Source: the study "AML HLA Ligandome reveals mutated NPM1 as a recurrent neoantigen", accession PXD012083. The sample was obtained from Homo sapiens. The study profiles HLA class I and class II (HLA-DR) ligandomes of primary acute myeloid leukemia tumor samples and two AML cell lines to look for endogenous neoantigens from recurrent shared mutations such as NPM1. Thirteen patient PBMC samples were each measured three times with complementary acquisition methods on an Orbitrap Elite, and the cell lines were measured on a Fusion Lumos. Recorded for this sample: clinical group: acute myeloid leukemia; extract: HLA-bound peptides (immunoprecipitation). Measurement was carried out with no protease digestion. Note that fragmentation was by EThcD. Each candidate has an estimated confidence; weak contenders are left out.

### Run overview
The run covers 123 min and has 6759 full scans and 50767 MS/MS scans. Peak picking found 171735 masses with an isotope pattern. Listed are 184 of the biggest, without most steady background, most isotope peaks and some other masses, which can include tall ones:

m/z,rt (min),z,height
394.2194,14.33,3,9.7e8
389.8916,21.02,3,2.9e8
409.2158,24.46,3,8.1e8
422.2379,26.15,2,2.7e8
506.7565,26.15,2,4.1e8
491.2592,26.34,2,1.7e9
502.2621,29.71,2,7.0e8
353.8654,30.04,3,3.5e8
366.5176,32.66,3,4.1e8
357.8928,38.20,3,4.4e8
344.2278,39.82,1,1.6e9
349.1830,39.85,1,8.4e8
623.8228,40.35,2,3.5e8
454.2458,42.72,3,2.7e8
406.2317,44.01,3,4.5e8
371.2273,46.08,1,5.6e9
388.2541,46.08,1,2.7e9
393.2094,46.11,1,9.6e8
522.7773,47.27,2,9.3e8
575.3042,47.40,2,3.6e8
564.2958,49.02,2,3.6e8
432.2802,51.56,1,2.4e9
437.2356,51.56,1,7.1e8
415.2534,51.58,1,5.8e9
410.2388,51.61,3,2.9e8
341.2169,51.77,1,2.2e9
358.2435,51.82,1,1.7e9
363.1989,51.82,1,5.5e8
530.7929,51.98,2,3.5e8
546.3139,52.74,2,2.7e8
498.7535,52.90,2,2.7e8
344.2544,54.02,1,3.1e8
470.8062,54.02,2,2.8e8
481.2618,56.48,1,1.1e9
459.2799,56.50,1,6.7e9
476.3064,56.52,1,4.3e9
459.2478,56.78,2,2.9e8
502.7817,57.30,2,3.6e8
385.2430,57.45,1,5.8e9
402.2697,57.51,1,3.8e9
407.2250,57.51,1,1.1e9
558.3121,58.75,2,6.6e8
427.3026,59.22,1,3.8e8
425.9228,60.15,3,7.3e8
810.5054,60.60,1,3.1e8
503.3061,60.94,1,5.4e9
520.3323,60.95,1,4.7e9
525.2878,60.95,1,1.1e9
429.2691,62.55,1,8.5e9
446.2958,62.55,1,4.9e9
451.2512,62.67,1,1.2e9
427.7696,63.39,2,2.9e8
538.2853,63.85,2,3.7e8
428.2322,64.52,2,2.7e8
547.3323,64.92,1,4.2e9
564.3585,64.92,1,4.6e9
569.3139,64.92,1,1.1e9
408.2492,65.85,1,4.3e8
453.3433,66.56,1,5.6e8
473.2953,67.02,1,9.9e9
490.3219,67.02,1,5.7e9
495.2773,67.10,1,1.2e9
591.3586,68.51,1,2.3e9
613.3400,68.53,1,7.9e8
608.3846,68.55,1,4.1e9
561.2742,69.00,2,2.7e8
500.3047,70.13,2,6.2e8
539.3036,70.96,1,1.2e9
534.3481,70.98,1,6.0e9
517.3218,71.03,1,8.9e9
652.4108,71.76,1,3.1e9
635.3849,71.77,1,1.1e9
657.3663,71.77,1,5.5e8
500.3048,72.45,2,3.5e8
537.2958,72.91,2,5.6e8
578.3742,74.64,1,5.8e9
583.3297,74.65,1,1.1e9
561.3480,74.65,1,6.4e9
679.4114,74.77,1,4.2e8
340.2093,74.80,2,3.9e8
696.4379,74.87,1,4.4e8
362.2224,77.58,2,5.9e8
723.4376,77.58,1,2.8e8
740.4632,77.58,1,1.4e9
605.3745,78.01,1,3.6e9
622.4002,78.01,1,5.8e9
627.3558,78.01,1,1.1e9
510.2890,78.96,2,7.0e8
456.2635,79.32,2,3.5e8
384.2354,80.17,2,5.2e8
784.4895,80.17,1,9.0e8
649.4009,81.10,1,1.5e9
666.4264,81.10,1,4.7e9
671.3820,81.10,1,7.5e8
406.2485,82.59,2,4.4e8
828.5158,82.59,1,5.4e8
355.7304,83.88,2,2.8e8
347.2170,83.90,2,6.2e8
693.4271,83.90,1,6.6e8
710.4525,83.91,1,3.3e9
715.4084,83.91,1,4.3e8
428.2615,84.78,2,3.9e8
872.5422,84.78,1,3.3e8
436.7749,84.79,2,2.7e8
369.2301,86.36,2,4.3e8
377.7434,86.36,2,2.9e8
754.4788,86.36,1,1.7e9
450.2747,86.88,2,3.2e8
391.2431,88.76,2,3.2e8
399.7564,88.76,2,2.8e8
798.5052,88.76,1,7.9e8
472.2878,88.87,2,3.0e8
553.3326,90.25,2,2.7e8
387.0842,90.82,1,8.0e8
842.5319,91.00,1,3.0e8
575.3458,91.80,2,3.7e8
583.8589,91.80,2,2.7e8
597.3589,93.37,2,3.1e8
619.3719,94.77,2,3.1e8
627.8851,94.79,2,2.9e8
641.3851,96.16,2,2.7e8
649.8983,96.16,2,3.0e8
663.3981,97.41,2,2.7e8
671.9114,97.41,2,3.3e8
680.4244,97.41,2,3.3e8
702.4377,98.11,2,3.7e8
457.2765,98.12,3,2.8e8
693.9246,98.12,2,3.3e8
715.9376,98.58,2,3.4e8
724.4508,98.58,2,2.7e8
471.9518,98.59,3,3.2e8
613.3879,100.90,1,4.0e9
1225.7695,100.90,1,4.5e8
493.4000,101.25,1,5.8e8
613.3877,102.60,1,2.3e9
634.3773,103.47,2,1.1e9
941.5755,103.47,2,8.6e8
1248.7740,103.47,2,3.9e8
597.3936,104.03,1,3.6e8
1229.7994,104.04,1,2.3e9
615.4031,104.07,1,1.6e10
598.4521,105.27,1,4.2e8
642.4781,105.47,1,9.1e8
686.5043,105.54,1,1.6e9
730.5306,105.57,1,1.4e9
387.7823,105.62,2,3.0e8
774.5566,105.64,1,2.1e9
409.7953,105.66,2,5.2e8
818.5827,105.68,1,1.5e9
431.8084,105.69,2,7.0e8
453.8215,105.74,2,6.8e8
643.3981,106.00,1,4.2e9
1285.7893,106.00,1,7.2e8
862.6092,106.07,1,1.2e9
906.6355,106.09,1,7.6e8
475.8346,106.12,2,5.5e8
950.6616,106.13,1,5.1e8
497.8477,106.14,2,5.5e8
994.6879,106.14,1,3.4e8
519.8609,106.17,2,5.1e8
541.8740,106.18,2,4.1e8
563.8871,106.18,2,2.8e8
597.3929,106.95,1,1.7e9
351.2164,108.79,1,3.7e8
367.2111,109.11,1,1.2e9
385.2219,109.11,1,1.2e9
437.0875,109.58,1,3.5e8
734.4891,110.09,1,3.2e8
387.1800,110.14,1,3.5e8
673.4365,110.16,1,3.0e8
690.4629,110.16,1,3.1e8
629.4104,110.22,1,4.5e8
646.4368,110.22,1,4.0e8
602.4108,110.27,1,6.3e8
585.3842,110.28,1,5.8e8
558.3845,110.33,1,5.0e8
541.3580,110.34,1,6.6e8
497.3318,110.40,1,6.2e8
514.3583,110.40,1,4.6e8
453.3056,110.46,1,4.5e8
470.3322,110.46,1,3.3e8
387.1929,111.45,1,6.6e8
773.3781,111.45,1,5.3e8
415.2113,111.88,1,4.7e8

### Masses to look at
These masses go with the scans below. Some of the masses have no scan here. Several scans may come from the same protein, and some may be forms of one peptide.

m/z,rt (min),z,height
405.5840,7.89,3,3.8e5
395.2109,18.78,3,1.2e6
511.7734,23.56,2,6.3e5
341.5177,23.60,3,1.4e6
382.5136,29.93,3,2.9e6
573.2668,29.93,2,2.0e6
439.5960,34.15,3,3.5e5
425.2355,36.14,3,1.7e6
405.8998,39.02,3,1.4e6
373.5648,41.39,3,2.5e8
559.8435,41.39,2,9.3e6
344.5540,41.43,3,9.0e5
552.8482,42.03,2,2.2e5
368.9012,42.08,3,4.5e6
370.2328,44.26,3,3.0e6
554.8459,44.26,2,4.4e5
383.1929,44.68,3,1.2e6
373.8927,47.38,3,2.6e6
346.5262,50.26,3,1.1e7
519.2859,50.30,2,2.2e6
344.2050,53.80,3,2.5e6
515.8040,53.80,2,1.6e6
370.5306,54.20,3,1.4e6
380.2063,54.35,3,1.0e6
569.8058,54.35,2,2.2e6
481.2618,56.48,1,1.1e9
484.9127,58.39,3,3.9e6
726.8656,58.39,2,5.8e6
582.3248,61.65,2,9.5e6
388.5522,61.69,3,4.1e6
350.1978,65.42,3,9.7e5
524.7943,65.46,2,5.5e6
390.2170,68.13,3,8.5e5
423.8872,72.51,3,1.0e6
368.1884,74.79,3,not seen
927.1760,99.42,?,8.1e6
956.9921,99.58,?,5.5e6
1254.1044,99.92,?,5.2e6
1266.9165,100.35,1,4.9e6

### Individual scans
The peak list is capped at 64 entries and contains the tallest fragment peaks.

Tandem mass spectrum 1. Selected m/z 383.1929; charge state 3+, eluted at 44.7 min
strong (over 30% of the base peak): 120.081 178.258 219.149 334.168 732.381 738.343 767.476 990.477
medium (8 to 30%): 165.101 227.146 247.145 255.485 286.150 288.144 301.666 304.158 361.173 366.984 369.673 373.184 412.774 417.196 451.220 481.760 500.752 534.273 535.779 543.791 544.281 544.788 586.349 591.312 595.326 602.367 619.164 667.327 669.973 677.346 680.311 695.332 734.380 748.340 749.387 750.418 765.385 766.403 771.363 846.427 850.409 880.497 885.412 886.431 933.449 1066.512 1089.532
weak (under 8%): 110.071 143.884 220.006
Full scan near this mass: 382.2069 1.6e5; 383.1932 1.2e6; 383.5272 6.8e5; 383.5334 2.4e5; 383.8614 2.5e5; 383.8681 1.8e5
Suggested sequence: FVFSPHNSGR
Confidence: firm
Not ruled out: none
Fragment matches: imm(H) (110.071); imm(F) (120.081); c1 (165.101); a2 (219.149); b2 (247.145); y6++ (334.168); z7++ (369.673); z4 (417.196); y8++ (451.220); y9++ (500.752); c5 (595.326); y6 (667.327); c6 (732.381); z7 (738.343); c7 (846.427); z8 (885.412); c8 (933.449); c9 (990.477)

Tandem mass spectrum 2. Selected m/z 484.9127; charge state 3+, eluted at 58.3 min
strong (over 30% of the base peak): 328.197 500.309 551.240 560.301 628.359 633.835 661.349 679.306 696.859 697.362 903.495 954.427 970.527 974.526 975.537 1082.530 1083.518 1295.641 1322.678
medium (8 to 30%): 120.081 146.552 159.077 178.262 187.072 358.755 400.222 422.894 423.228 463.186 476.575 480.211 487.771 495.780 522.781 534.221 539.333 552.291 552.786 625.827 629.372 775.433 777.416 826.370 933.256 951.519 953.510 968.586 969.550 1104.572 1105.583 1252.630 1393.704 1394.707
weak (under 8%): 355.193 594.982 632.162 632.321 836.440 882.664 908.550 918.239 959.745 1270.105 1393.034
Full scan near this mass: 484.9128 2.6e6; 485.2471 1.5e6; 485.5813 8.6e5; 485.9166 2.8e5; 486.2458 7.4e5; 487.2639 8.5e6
Suggested sequence: DAFEAQFQKNVR
Confidence: firm
Not ruled out: none
Fragment matches: imm(F) (120.081); a2 (159.077); b2 (187.072); y10+++ (422.894); y10+++ M+1 (423.228); b4 (463.186); c4 (480.211); z8++ (487.771); y8++ (495.780); z4 (500.309); b5 (534.221); c5 (551.240); z9++ (552.291); y9++ (560.301); z10++ (625.827); z5 (628.359); z5+H (629.372); y10++ (633.835); z11++ (661.349); c6 (679.306); z6 (775.433); c7 (826.370); z7 (903.495); c8 (954.427); z8 (974.526); z8+H (975.537); c9 (1082.530); c11 (1295.641)

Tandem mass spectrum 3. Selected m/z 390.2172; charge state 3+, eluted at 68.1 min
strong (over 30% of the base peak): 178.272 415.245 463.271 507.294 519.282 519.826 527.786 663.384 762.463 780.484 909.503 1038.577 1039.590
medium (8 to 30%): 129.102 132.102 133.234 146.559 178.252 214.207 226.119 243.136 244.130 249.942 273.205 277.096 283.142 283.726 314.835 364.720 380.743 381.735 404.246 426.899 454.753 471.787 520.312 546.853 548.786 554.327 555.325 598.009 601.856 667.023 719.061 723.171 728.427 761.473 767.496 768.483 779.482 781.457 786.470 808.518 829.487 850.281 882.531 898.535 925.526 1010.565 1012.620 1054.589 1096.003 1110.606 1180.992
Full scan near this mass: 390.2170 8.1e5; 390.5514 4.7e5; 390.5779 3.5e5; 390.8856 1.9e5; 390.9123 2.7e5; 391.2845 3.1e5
Suggested sequence: DKFVRVYEL
Confidence: firm
Not ruled out: none
Fragment matches: y1 (132.102); b2-H2O (226.119); y2-H2O (243.136); b2 (244.130); c6++ (381.735); b7++ (454.753); c7++ (463.271); c4 (507.294); b8++ (519.282); c8++ (527.786); c5 (663.384); c6 (762.463); z7 (909.503); y7 (925.526)

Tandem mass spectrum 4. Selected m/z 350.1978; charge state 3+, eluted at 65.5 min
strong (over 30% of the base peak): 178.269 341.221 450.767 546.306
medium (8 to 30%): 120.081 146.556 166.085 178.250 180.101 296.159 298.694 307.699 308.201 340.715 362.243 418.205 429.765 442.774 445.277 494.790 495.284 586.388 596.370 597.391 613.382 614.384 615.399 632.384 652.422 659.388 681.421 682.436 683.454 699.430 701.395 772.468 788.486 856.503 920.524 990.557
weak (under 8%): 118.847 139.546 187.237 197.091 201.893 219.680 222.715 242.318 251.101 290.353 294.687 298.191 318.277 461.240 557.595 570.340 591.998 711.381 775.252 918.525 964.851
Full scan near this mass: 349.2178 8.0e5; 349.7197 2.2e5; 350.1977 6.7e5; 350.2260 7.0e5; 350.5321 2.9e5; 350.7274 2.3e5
Suggested sequence: DERKLIQF
Confidence: firm
Not ruled out: none
Fragment matches: imm(F) (120.081); y1 (166.085); c3 (418.205); c7++ (450.767); c4 (546.306); z5 (632.384); c5 (659.388); c6 (772.468); z6 (788.486)

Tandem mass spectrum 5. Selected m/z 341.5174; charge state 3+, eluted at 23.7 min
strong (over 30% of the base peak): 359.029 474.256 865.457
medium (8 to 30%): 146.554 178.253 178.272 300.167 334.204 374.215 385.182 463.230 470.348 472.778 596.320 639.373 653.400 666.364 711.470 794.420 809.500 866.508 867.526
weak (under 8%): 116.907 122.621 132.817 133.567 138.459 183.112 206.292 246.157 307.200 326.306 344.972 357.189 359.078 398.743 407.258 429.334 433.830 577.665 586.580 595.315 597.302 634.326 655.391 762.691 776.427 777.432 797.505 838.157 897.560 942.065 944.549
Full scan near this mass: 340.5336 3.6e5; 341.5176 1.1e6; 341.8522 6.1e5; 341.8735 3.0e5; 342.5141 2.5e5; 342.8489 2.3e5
Suggested sequence: ETHLPAQAR
Confidence: firm
Not ruled out: none
Fragment matches: y2 (246.157); y3-NH3 (357.189); y3 (374.215); c3 (385.182); b4-H2O (463.230); c5 (595.315); z6 (639.373); y6 (655.391); c6 (666.364); z7 (776.427); c7 (794.420); c8 (865.457)

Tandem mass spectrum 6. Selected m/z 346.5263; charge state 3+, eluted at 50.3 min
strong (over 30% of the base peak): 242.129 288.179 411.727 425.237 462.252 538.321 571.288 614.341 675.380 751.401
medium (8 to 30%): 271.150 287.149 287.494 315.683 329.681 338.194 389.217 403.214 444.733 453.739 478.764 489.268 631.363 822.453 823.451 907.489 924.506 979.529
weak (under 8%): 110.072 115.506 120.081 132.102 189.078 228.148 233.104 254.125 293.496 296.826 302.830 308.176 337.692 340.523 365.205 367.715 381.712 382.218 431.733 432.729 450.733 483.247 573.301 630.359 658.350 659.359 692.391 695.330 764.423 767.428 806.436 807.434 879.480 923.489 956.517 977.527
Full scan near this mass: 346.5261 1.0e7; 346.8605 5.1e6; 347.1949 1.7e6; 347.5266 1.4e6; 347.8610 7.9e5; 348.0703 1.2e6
Suggested sequence: NRHLHFTL
Confidence: firm
Not ruled out: none
Fragment matches: imm(H) (110.072); imm(F) (120.081); y1 (132.102); b2-NH3 (254.125); b2 (271.150); c2 (288.179); y5++ (315.683); b5++ (329.681); c5++ (338.194); precursor-H2O+++ (340.523); z3+H (365.205); b6++ (403.214); c6++ (411.727); c3 (425.237); b7-H2O++ (444.733); b7++ (453.739); c7++ (462.252); c4 (538.321); z5 (614.341); y5 (630.359); b5 (658.350); c5 (675.380); z6 (751.401); y6 (767.428); c6 (822.453); c7 (923.489)

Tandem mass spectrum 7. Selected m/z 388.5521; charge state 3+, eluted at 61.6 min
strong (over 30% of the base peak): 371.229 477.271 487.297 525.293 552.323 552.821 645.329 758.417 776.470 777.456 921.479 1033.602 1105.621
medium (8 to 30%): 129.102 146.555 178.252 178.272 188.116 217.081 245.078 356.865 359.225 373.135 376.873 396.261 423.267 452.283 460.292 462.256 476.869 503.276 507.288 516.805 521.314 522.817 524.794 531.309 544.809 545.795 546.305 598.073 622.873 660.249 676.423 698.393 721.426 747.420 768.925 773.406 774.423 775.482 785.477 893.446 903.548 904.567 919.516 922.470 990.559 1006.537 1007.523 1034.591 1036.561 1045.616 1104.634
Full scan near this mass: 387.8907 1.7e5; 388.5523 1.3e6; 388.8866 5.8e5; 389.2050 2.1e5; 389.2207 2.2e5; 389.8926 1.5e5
Suggested sequence: DEQVRLYKL
Confidence: firm
Not ruled out: none
Fragment matches: a2 (217.081); b2 (245.078); b3 (373.135); y6++ (396.261); y3 (423.267); z7++ (452.283); y7++ (460.292); z8++ (516.805); c8++ (525.293); c5 (645.329); z5 (676.423); c6 (758.417); z6 (775.482); z7 (903.548); z7+H (904.567); c7 (921.479); z8+H (1033.602)

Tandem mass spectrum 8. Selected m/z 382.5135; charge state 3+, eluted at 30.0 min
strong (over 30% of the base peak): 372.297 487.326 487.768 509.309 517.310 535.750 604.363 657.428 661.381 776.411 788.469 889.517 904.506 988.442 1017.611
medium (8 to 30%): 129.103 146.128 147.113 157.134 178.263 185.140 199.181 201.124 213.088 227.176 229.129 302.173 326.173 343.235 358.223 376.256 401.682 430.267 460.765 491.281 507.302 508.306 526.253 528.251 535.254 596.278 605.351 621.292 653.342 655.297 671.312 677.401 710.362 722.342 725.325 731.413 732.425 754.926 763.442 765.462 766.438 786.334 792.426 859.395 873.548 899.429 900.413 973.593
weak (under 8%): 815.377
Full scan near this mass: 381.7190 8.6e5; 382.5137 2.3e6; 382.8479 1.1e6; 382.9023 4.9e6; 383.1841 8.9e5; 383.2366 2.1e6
Suggested sequence: ETLMETHER
Confidence: good
Not ruled out: none
Fragment matches: b2-H2O (213.088); b3-H2O (326.173); y6++ (401.682); z4 (526.253); c5 (621.292); z5 (655.297); y5 (671.312); c6 (722.342); z6 (786.334); c7 (859.395); z7 (899.429); c8 (988.442)

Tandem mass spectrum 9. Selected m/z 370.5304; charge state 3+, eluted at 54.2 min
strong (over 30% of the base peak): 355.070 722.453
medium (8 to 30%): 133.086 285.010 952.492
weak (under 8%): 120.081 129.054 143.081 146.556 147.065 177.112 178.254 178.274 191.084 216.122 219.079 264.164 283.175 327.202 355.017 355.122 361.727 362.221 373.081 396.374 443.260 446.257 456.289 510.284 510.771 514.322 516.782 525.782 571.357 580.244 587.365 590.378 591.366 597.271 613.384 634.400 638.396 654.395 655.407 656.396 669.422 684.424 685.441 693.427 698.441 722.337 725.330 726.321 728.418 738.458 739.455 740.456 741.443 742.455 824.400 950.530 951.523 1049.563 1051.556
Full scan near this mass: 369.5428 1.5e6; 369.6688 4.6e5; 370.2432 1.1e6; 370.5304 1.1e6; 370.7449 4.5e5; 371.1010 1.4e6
Suggested sequence: SMFDVQVKR
Confidence: good
Not ruled out: none
Fragment matches: imm(F) (120.081); a2 (191.084); b2 (219.079); y7++ (446.257); z4 (514.322); b5 (580.244); c5 (597.271); z5 (613.384); c6 (725.330); z6 (728.418); c7 (824.400); c8 (952.492)

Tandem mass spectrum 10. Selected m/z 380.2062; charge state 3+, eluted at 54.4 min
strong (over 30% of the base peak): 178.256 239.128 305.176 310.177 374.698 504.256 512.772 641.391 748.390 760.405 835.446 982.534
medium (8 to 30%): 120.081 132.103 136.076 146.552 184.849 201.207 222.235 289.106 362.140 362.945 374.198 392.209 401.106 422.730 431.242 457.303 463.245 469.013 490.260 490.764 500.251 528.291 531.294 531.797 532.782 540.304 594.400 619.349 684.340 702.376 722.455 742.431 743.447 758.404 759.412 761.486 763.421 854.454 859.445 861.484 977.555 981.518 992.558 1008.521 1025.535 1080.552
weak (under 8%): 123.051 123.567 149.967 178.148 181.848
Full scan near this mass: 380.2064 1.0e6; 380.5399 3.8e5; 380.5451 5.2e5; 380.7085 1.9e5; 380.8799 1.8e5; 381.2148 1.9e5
Suggested sequence: MRSARELYL
Confidence: firm
Not ruled out: none
Fragment matches: y1 (132.103); imm(Y) (136.076); c2 (305.176); c5++ (310.177); precursor-H2O+++ (374.198); c6++ (374.698); c3 (392.209); b7++ (422.730); c7++ (431.242); c4 (463.245); b8++ (504.256); c8++ (512.772); c5 (619.349); c6 (748.390); z7 (835.446); c7 (861.484); z8+H (992.558)

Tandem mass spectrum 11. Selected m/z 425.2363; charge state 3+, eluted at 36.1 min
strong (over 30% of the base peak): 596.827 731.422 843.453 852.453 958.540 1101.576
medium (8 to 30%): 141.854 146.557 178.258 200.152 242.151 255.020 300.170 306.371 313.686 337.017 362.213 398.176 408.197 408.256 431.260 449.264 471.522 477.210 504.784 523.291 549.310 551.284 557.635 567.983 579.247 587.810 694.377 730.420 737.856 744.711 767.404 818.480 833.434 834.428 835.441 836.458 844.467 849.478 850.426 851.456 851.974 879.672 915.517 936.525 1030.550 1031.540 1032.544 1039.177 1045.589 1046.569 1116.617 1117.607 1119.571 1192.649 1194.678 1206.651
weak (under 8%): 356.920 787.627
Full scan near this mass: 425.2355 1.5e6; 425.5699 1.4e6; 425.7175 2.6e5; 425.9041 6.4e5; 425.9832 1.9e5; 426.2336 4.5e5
Suggested sequence: RAWHPPPVSAR
Confidence: firm
Not ruled out: none
Fragment matches: a2 (200.152); y6++ (313.686); y7++ (362.213); c3 (431.260); c9++ (523.291); PPPVSA internal (549.310); b4 (551.284); y8-NH3 (843.453); z8 (844.467); c8 (958.540); z9 (1030.550); c9 (1045.589); y9 (1046.569); z10 (1101.576); c10 (1116.617); y10 (1117.607)

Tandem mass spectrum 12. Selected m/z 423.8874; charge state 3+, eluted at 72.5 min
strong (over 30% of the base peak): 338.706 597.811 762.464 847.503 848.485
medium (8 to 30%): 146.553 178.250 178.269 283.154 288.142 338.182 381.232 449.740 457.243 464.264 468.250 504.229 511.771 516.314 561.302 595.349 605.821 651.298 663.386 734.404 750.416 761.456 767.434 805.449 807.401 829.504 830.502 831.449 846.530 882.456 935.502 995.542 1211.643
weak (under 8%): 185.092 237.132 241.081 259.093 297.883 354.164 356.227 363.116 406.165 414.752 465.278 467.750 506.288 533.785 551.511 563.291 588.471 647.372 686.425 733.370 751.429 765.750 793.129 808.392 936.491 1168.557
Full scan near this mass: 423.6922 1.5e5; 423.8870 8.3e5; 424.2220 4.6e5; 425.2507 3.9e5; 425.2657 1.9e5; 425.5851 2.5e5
Suggested sequence: EELDFRKSVF
Confidence: firm
Not ruled out: none
Fragment matches: b2-H2O (241.081); b2 (259.093); b3-H2O (354.164); y7++ (449.740); z4 (464.264); c7++ (468.250); c4 (504.229); y8++ (506.288); c8++ (511.771); c9++ (561.302); c5 (651.298); z6 (767.434); c6 (807.401); z7 (882.456); c7 (935.502); z8 (995.542)

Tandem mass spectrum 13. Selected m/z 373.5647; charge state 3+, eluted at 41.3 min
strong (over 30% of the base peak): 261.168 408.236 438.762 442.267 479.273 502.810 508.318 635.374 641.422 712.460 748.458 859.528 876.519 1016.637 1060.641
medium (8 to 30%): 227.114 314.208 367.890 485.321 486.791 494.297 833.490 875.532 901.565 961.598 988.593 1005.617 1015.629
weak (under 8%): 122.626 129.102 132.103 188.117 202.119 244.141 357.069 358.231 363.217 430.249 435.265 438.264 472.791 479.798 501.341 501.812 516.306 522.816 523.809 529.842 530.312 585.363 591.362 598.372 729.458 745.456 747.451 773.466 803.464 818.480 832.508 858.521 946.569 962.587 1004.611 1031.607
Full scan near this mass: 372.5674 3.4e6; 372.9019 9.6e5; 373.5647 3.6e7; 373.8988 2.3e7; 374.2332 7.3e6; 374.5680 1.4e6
Suggested sequence: SRFARLQKL
Confidence: firm
Not ruled out: none
Fragment matches: y1 (132.103); b2-NH3 (227.114); b2 (244.141); c2 (261.168); a3 (363.217); precursor-NH3+++ (367.890); c3 (408.236); b7++ (430.249); c7++ (438.762); c4 (479.273); z4 (485.321); b8++ (494.297); y4 (501.341); c8++ (502.810); z8++ (508.318); c5 (635.374); z5 (641.422); z6 (712.460); c6-H (747.451); c6 (748.458); y7-NH3 (858.521); z7 (859.528); c7 (876.519); c8 (1004.611); c8 M+1 (1005.617); z8 (1015.629); z8+H (1016.637)

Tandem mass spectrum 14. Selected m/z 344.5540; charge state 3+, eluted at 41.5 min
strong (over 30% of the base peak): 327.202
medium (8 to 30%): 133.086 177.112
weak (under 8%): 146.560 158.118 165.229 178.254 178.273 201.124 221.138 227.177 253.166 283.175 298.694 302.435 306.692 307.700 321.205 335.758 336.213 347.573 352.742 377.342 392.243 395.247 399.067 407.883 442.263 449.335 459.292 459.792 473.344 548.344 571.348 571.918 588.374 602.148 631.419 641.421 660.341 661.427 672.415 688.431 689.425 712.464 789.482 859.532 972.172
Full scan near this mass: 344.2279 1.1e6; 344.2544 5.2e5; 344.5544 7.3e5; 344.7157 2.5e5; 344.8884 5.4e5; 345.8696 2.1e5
Against scan 13, this peptide measures about 87.03 Da lighter. Shared peaks include that scan's z5, z6 and z7. Shifted by that mass: that scan's c3 to 321.205 (c2 here), c4 to 392.243 (c3 here), c5 to 548.344 (c4 here), c6 to 661.427 (c5 here), c7 to 789.482 (c6 here).
Suggested sequence: RFARLQKL
Confidence: good
Not ruled out: none
Fragment matches: c2 (321.205); c3 (392.243); c6++ (395.247); b7-NH3++ (442.263); c7++ (459.292); c4 (548.344); z5 (641.421); c5 (661.427); z6 (712.464); c6 (789.482); z7 (859.532)

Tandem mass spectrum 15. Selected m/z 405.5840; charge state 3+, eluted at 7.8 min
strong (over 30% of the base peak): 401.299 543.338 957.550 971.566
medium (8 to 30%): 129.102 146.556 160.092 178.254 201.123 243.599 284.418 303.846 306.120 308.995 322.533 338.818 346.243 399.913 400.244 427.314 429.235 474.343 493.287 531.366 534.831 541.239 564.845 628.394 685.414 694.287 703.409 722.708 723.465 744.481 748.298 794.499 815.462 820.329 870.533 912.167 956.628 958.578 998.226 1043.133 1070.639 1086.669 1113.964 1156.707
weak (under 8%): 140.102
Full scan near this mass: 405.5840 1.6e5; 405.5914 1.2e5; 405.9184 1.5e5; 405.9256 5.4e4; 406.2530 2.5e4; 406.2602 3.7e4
Suggested sequence: KVRQPPAYKK
Confidence: firm
Not ruled out: none
Fragment matches: y1-H2O (129.102); precursor-NH3+++ (399.913); precursor-NH3+++ M+1 (400.244); c3 (401.299); z4 (493.287); c9++ (543.338); y6 (703.409); c6 (723.465); c7 (794.499); z7 (815.462); c8 (957.550); z8 (971.566); z9 (1070.639)

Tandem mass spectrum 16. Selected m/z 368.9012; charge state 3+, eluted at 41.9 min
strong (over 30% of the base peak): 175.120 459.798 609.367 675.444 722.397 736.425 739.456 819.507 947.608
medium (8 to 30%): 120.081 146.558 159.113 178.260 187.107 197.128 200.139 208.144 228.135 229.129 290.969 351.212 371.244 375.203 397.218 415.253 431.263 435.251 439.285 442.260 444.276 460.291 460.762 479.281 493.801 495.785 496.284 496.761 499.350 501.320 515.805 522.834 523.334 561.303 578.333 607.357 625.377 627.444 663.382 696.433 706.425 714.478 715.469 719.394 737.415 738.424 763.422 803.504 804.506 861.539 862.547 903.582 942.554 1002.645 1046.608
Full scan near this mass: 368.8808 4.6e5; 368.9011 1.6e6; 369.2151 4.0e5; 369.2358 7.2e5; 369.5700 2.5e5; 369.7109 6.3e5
Suggested sequence: SVVQFKIKR
Confidence: firm
Not ruled out: none
Fragment matches: imm(F) (120.081); a2 (159.113); y1 (175.120); b2 (187.107); y3-NH3++ (200.139); VQF internal (375.203); c4 (431.263); y7++ (459.798); z8++ (501.320); b5 (561.303); c5 (578.333); z5 (675.444); c6 (706.425); z6 (803.504); z6+H (804.506); z7+H (903.582); c8 (947.608); z8+H (1002.645)

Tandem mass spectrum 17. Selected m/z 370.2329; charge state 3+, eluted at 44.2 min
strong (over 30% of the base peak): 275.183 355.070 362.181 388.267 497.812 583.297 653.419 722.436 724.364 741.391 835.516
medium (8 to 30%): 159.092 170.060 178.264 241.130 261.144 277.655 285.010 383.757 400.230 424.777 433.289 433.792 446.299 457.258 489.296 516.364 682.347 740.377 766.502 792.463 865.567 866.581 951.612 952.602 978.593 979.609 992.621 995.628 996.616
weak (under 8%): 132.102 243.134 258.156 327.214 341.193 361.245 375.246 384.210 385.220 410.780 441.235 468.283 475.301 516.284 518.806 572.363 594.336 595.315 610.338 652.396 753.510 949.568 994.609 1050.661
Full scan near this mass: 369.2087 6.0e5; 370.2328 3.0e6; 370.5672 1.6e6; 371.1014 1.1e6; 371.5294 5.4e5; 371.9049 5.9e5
Suggested sequence: TRLKHIVEL
Confidence: firm
Not ruled out: none
Fragment matches: y1 (132.102); b2-NH3 (241.130); y2-H2O (243.134); b2 (258.156); y2 (261.144); c2 (275.183); c5++ (327.214); b6++ (375.246); c6++ (383.757); c3 (388.267); b7++ (424.777); c7++ (433.289); b8++ (489.296); c8++ (497.812); c4 (516.364); z5 (594.336); c5 (653.419); z6 (722.436); c6 (766.502); z7 (835.516); c7 (865.567); z8+H (992.621); c8 (994.609)

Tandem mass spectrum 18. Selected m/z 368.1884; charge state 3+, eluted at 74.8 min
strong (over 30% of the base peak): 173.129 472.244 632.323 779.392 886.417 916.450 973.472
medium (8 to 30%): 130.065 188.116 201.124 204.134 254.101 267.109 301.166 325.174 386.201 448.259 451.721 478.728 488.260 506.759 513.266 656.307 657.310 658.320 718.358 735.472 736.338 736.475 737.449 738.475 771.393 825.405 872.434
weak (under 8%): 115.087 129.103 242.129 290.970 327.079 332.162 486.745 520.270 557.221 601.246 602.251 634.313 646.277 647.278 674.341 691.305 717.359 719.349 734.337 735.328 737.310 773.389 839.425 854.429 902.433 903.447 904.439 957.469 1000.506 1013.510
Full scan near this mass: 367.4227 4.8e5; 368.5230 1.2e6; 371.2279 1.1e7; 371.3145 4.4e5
Suggested sequence: SLMPWFHGK
Confidence: firm
Not ruled out: none
Fragment matches: y1-H2O (129.103); a2 (173.129); z2 (188.116); b2 (201.124); y2 (204.134); z3 (325.174); b3 (332.162); y6++ (386.201); y7++ (451.721); z4 (472.244); b8++ (478.728); y4 (488.260); c5 (632.323); y5-NH3 (657.310); z5 (658.320); y5 (674.341); y6 (771.393); c6 (779.392); z7 (886.417); y7 (902.433); c7 (916.450); c8 (973.472); z8+H (1000.506)

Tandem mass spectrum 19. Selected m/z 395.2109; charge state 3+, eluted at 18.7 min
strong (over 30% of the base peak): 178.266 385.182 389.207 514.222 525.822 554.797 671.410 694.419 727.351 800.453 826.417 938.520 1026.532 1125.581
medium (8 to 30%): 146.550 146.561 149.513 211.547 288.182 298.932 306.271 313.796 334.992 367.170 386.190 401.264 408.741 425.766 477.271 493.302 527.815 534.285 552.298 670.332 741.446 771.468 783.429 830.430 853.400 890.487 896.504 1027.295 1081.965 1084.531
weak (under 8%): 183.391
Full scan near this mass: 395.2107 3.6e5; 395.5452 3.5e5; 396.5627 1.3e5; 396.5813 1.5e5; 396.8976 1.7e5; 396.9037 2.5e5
Suggested sequence: ETHERGVSIR
Confidence: firm
Not ruled out: none
Fragment matches: c3 (385.182); precursor-H2O+++ (389.207); y7++ (408.741); y8++ (477.271); c4 (514.222); c5 (670.332); z6 (671.410); c6 (727.351); z7 (800.453); c7 (826.417); z8+H (938.520); c9 (1026.532)

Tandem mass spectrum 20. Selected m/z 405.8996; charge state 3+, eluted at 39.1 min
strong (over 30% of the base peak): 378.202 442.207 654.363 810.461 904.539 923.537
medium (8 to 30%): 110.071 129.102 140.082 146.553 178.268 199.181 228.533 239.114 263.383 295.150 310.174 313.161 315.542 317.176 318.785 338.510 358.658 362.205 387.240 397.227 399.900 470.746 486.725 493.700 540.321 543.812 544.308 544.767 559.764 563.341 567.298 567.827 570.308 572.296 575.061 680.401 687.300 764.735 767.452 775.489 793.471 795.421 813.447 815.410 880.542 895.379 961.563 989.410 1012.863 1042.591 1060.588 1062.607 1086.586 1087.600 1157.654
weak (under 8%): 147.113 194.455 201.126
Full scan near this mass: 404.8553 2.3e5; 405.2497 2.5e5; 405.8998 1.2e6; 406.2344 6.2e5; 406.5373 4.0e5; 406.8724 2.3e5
Suggested sequence: HTGELVRIYK
Confidence: firm
Not ruled out: none
Fragment matches: imm(H) (110.071); y1-H2O (129.102); y1 (147.113); b2 (239.114); y2 (310.174); c3 (313.161); b7++ (397.227); precursor-H2O+++ (399.900); c4 (442.207); c9++ (543.812); z4 (563.341); c6 (654.363); z6 (775.489); c7 (810.461); z7 (904.539); c8 (923.537); z8 (961.563); z9 (1062.607); c9 (1086.586)

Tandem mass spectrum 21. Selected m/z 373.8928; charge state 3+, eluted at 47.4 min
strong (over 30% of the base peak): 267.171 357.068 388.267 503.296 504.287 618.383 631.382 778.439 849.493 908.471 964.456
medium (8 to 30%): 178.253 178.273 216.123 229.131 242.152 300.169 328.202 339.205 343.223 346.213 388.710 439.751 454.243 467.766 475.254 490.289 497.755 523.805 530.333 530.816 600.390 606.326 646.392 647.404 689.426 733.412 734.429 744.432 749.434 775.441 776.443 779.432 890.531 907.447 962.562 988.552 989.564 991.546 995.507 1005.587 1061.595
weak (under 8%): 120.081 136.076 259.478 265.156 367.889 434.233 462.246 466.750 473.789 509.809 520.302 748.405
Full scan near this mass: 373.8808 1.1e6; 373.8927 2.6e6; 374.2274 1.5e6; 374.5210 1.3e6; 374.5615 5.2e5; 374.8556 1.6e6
Suggested sequence: TIRDKFARL
Confidence: firm
Not ruled out: none
Fragment matches: imm(F) (120.081); z3 (343.223); precursor-H2O+++ (367.889); c3 (388.267); z4 (490.289); c4 (503.296); y8++ (509.809); z5 (618.383); c5 (631.382); z6 (733.412); y6 (749.434); c7 (849.493); b8 (988.552); c8 (1005.587)

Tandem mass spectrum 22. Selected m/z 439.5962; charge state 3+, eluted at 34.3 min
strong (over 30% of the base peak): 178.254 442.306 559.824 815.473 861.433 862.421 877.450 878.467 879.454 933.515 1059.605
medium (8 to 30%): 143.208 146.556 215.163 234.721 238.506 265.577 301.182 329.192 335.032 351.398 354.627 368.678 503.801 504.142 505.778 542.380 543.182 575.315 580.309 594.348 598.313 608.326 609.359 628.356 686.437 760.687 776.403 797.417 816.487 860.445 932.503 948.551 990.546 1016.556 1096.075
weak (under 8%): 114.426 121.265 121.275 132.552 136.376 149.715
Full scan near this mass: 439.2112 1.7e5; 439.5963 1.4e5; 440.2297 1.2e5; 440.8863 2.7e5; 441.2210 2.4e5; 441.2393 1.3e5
Suggested sequence: VVIGRSGEMIKK
Confidence: firm
Not ruled out: none
Fragment matches: c2-H (215.163); c5 (542.380); y10++ (559.824); c11++ (594.348); y11++ (609.359); c7 (686.437); z7 (776.403); c8 (815.473); z8 (932.503); z9+H (990.546); c10 (1059.605)

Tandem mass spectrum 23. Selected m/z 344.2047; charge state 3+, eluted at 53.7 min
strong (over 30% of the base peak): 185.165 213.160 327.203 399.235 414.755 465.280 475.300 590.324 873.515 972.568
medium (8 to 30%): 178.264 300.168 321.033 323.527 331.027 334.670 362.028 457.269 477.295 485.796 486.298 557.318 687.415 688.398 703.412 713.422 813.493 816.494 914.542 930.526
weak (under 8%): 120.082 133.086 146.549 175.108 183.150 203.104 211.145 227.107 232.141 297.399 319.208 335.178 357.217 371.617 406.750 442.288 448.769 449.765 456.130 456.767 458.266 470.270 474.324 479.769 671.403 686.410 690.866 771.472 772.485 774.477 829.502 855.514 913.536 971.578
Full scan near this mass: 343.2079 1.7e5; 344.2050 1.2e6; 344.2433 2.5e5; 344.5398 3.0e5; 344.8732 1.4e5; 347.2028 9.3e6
Suggested sequence: TTVRDLIGR
Confidence: firm
Not ruled out: none
Fragment matches: a2 (175.108); b2 (203.104); y2 (232.141); b6-NH3++ (335.178); z6++ (357.217); z7++ (406.750); y7++ (414.755); z4 (442.288); y8-NH3++ (456.767); z8++ (457.269); b4 (458.266); y8++ (465.280); c4 (475.300); z5 (557.318); c5 (590.324); c6 (703.412); z6 (713.422); z7+H (813.493); c7 (816.494); c8 (873.515); z8 (913.536); z8+H (914.542)

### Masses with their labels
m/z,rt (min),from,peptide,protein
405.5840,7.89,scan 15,KVRQPPAYKK,STIL
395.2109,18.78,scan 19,ETHERGVSIR,HMGCR
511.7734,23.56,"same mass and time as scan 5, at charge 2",ETHLPAQAR,BUB1
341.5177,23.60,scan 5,ETHLPAQAR,BUB1
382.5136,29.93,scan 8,ETLMETHER,HMGCR
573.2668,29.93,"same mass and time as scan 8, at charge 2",ETLMETHER,HMGCR
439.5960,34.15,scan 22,VVIGRSGEMIKK,KHSRP
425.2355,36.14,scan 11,RAWHPPPVSAR,MATK
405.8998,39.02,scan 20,HTGELVRIYK,ZNF106
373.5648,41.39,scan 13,SRFARLQKL,HMGCR
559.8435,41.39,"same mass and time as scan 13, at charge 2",SRFARLQKL,HMGCR
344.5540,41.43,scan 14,RFARLQKL,HMGCR
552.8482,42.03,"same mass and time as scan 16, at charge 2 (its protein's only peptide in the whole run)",SVVQFKIKR,SUMO3 (or a close relative) (rests on one peptide)
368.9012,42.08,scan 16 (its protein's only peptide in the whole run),SVVQFKIKR,SUMO3 (or a close relative) (rests on one peptide)
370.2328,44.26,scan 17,TRLKHIVEL,FANCD2
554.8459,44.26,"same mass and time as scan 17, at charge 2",TRLKHIVEL,FANCD2
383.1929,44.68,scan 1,FVFSPHNSGR,STIL
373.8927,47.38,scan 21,TIRDKFARL,COG4
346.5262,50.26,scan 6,NRHLHFTL,PYGL (or a close relative)
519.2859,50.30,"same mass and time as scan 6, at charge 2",NRHLHFTL,PYGL (or a close relative)
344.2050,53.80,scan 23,TTVRDLIGR,NPRL2
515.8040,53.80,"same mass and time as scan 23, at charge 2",TTVRDLIGR,NPRL2
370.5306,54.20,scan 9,SMFDVQVKR,PYGL
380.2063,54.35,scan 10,MRSARELYL,IER2
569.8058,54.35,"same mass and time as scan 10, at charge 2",MRSARELYL,IER2
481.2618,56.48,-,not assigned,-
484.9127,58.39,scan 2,DAFEAQFQKNVR,BUB1
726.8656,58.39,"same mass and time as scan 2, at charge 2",DAFEAQFQKNVR,BUB1
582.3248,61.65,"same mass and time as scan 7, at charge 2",DEQVRLYKL,LMNB2
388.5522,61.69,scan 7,DEQVRLYKL,LMNB2
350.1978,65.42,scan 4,DERKLIQF,NPRL2
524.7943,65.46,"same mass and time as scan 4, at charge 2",DERKLIQF,NPRL2
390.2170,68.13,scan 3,DKFVRVYEL,ZNF106
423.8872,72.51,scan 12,EELDFRKSVF,LMNB2
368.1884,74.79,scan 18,SLMPWFHGK,MATK (or a close relative)
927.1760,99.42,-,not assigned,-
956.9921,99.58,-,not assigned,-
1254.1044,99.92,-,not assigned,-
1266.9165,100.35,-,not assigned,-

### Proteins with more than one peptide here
- Scans 1 and 15: 2 peptides of SCL-interrupting locus protein (STIL, Q15468). These scans cover residues 504-513 and 574-583 of its 1287 residues.
- Scans 2 and 5: 2 peptides of Mitotic checkpoint serine/threonine-protein kinase BUB1 (BUB1, O43683). These scans cover residues 149-157 and 498-509 of its 1085 residues.
- Scans 3 and 20: 2 peptides of Zinc finger protein 106 (ZNF106, Q9H2Y7). These scans cover residues 1728-1737 and 1759-1767 of its 1883 residues.
- Scans 4 and 23: 2 peptides of GATOR1 complex protein NPRL2 (NPRL2, Q8WTW4). These scans cover residues 292-300 and 309-316 of its 380 residues.
- Scans 6 and 9: 2 peptides of Glycogen phosphorylase, liver form (PYGL, P06737). These scans cover residues 33-40 and 562-570 of its 847 residues. 1 of the peptides could also come from a close relative.
- Scans 7 and 12: 2 peptides of Lamin-B2 (LMNB2, Q03252). These scans cover residues 217-226 and 268-276 of its 620 residues.
- Scans 8, 13, 14 and 19: 4 peptides of 3-hydroxy-3-methylglutaryl-coenzyme A reductase (HMGCR, P04035). These scans cover residues 482-495 and 626-634 of its 888 residues.
- Scans 11 and 18: 2 peptides of Megakaryocyte-associated tyrosine-protein kinase (MATK, P42679). These scans cover residues 31-41 and 118-126 of its 507 residues. 1 of the peptides could also come from a close relative.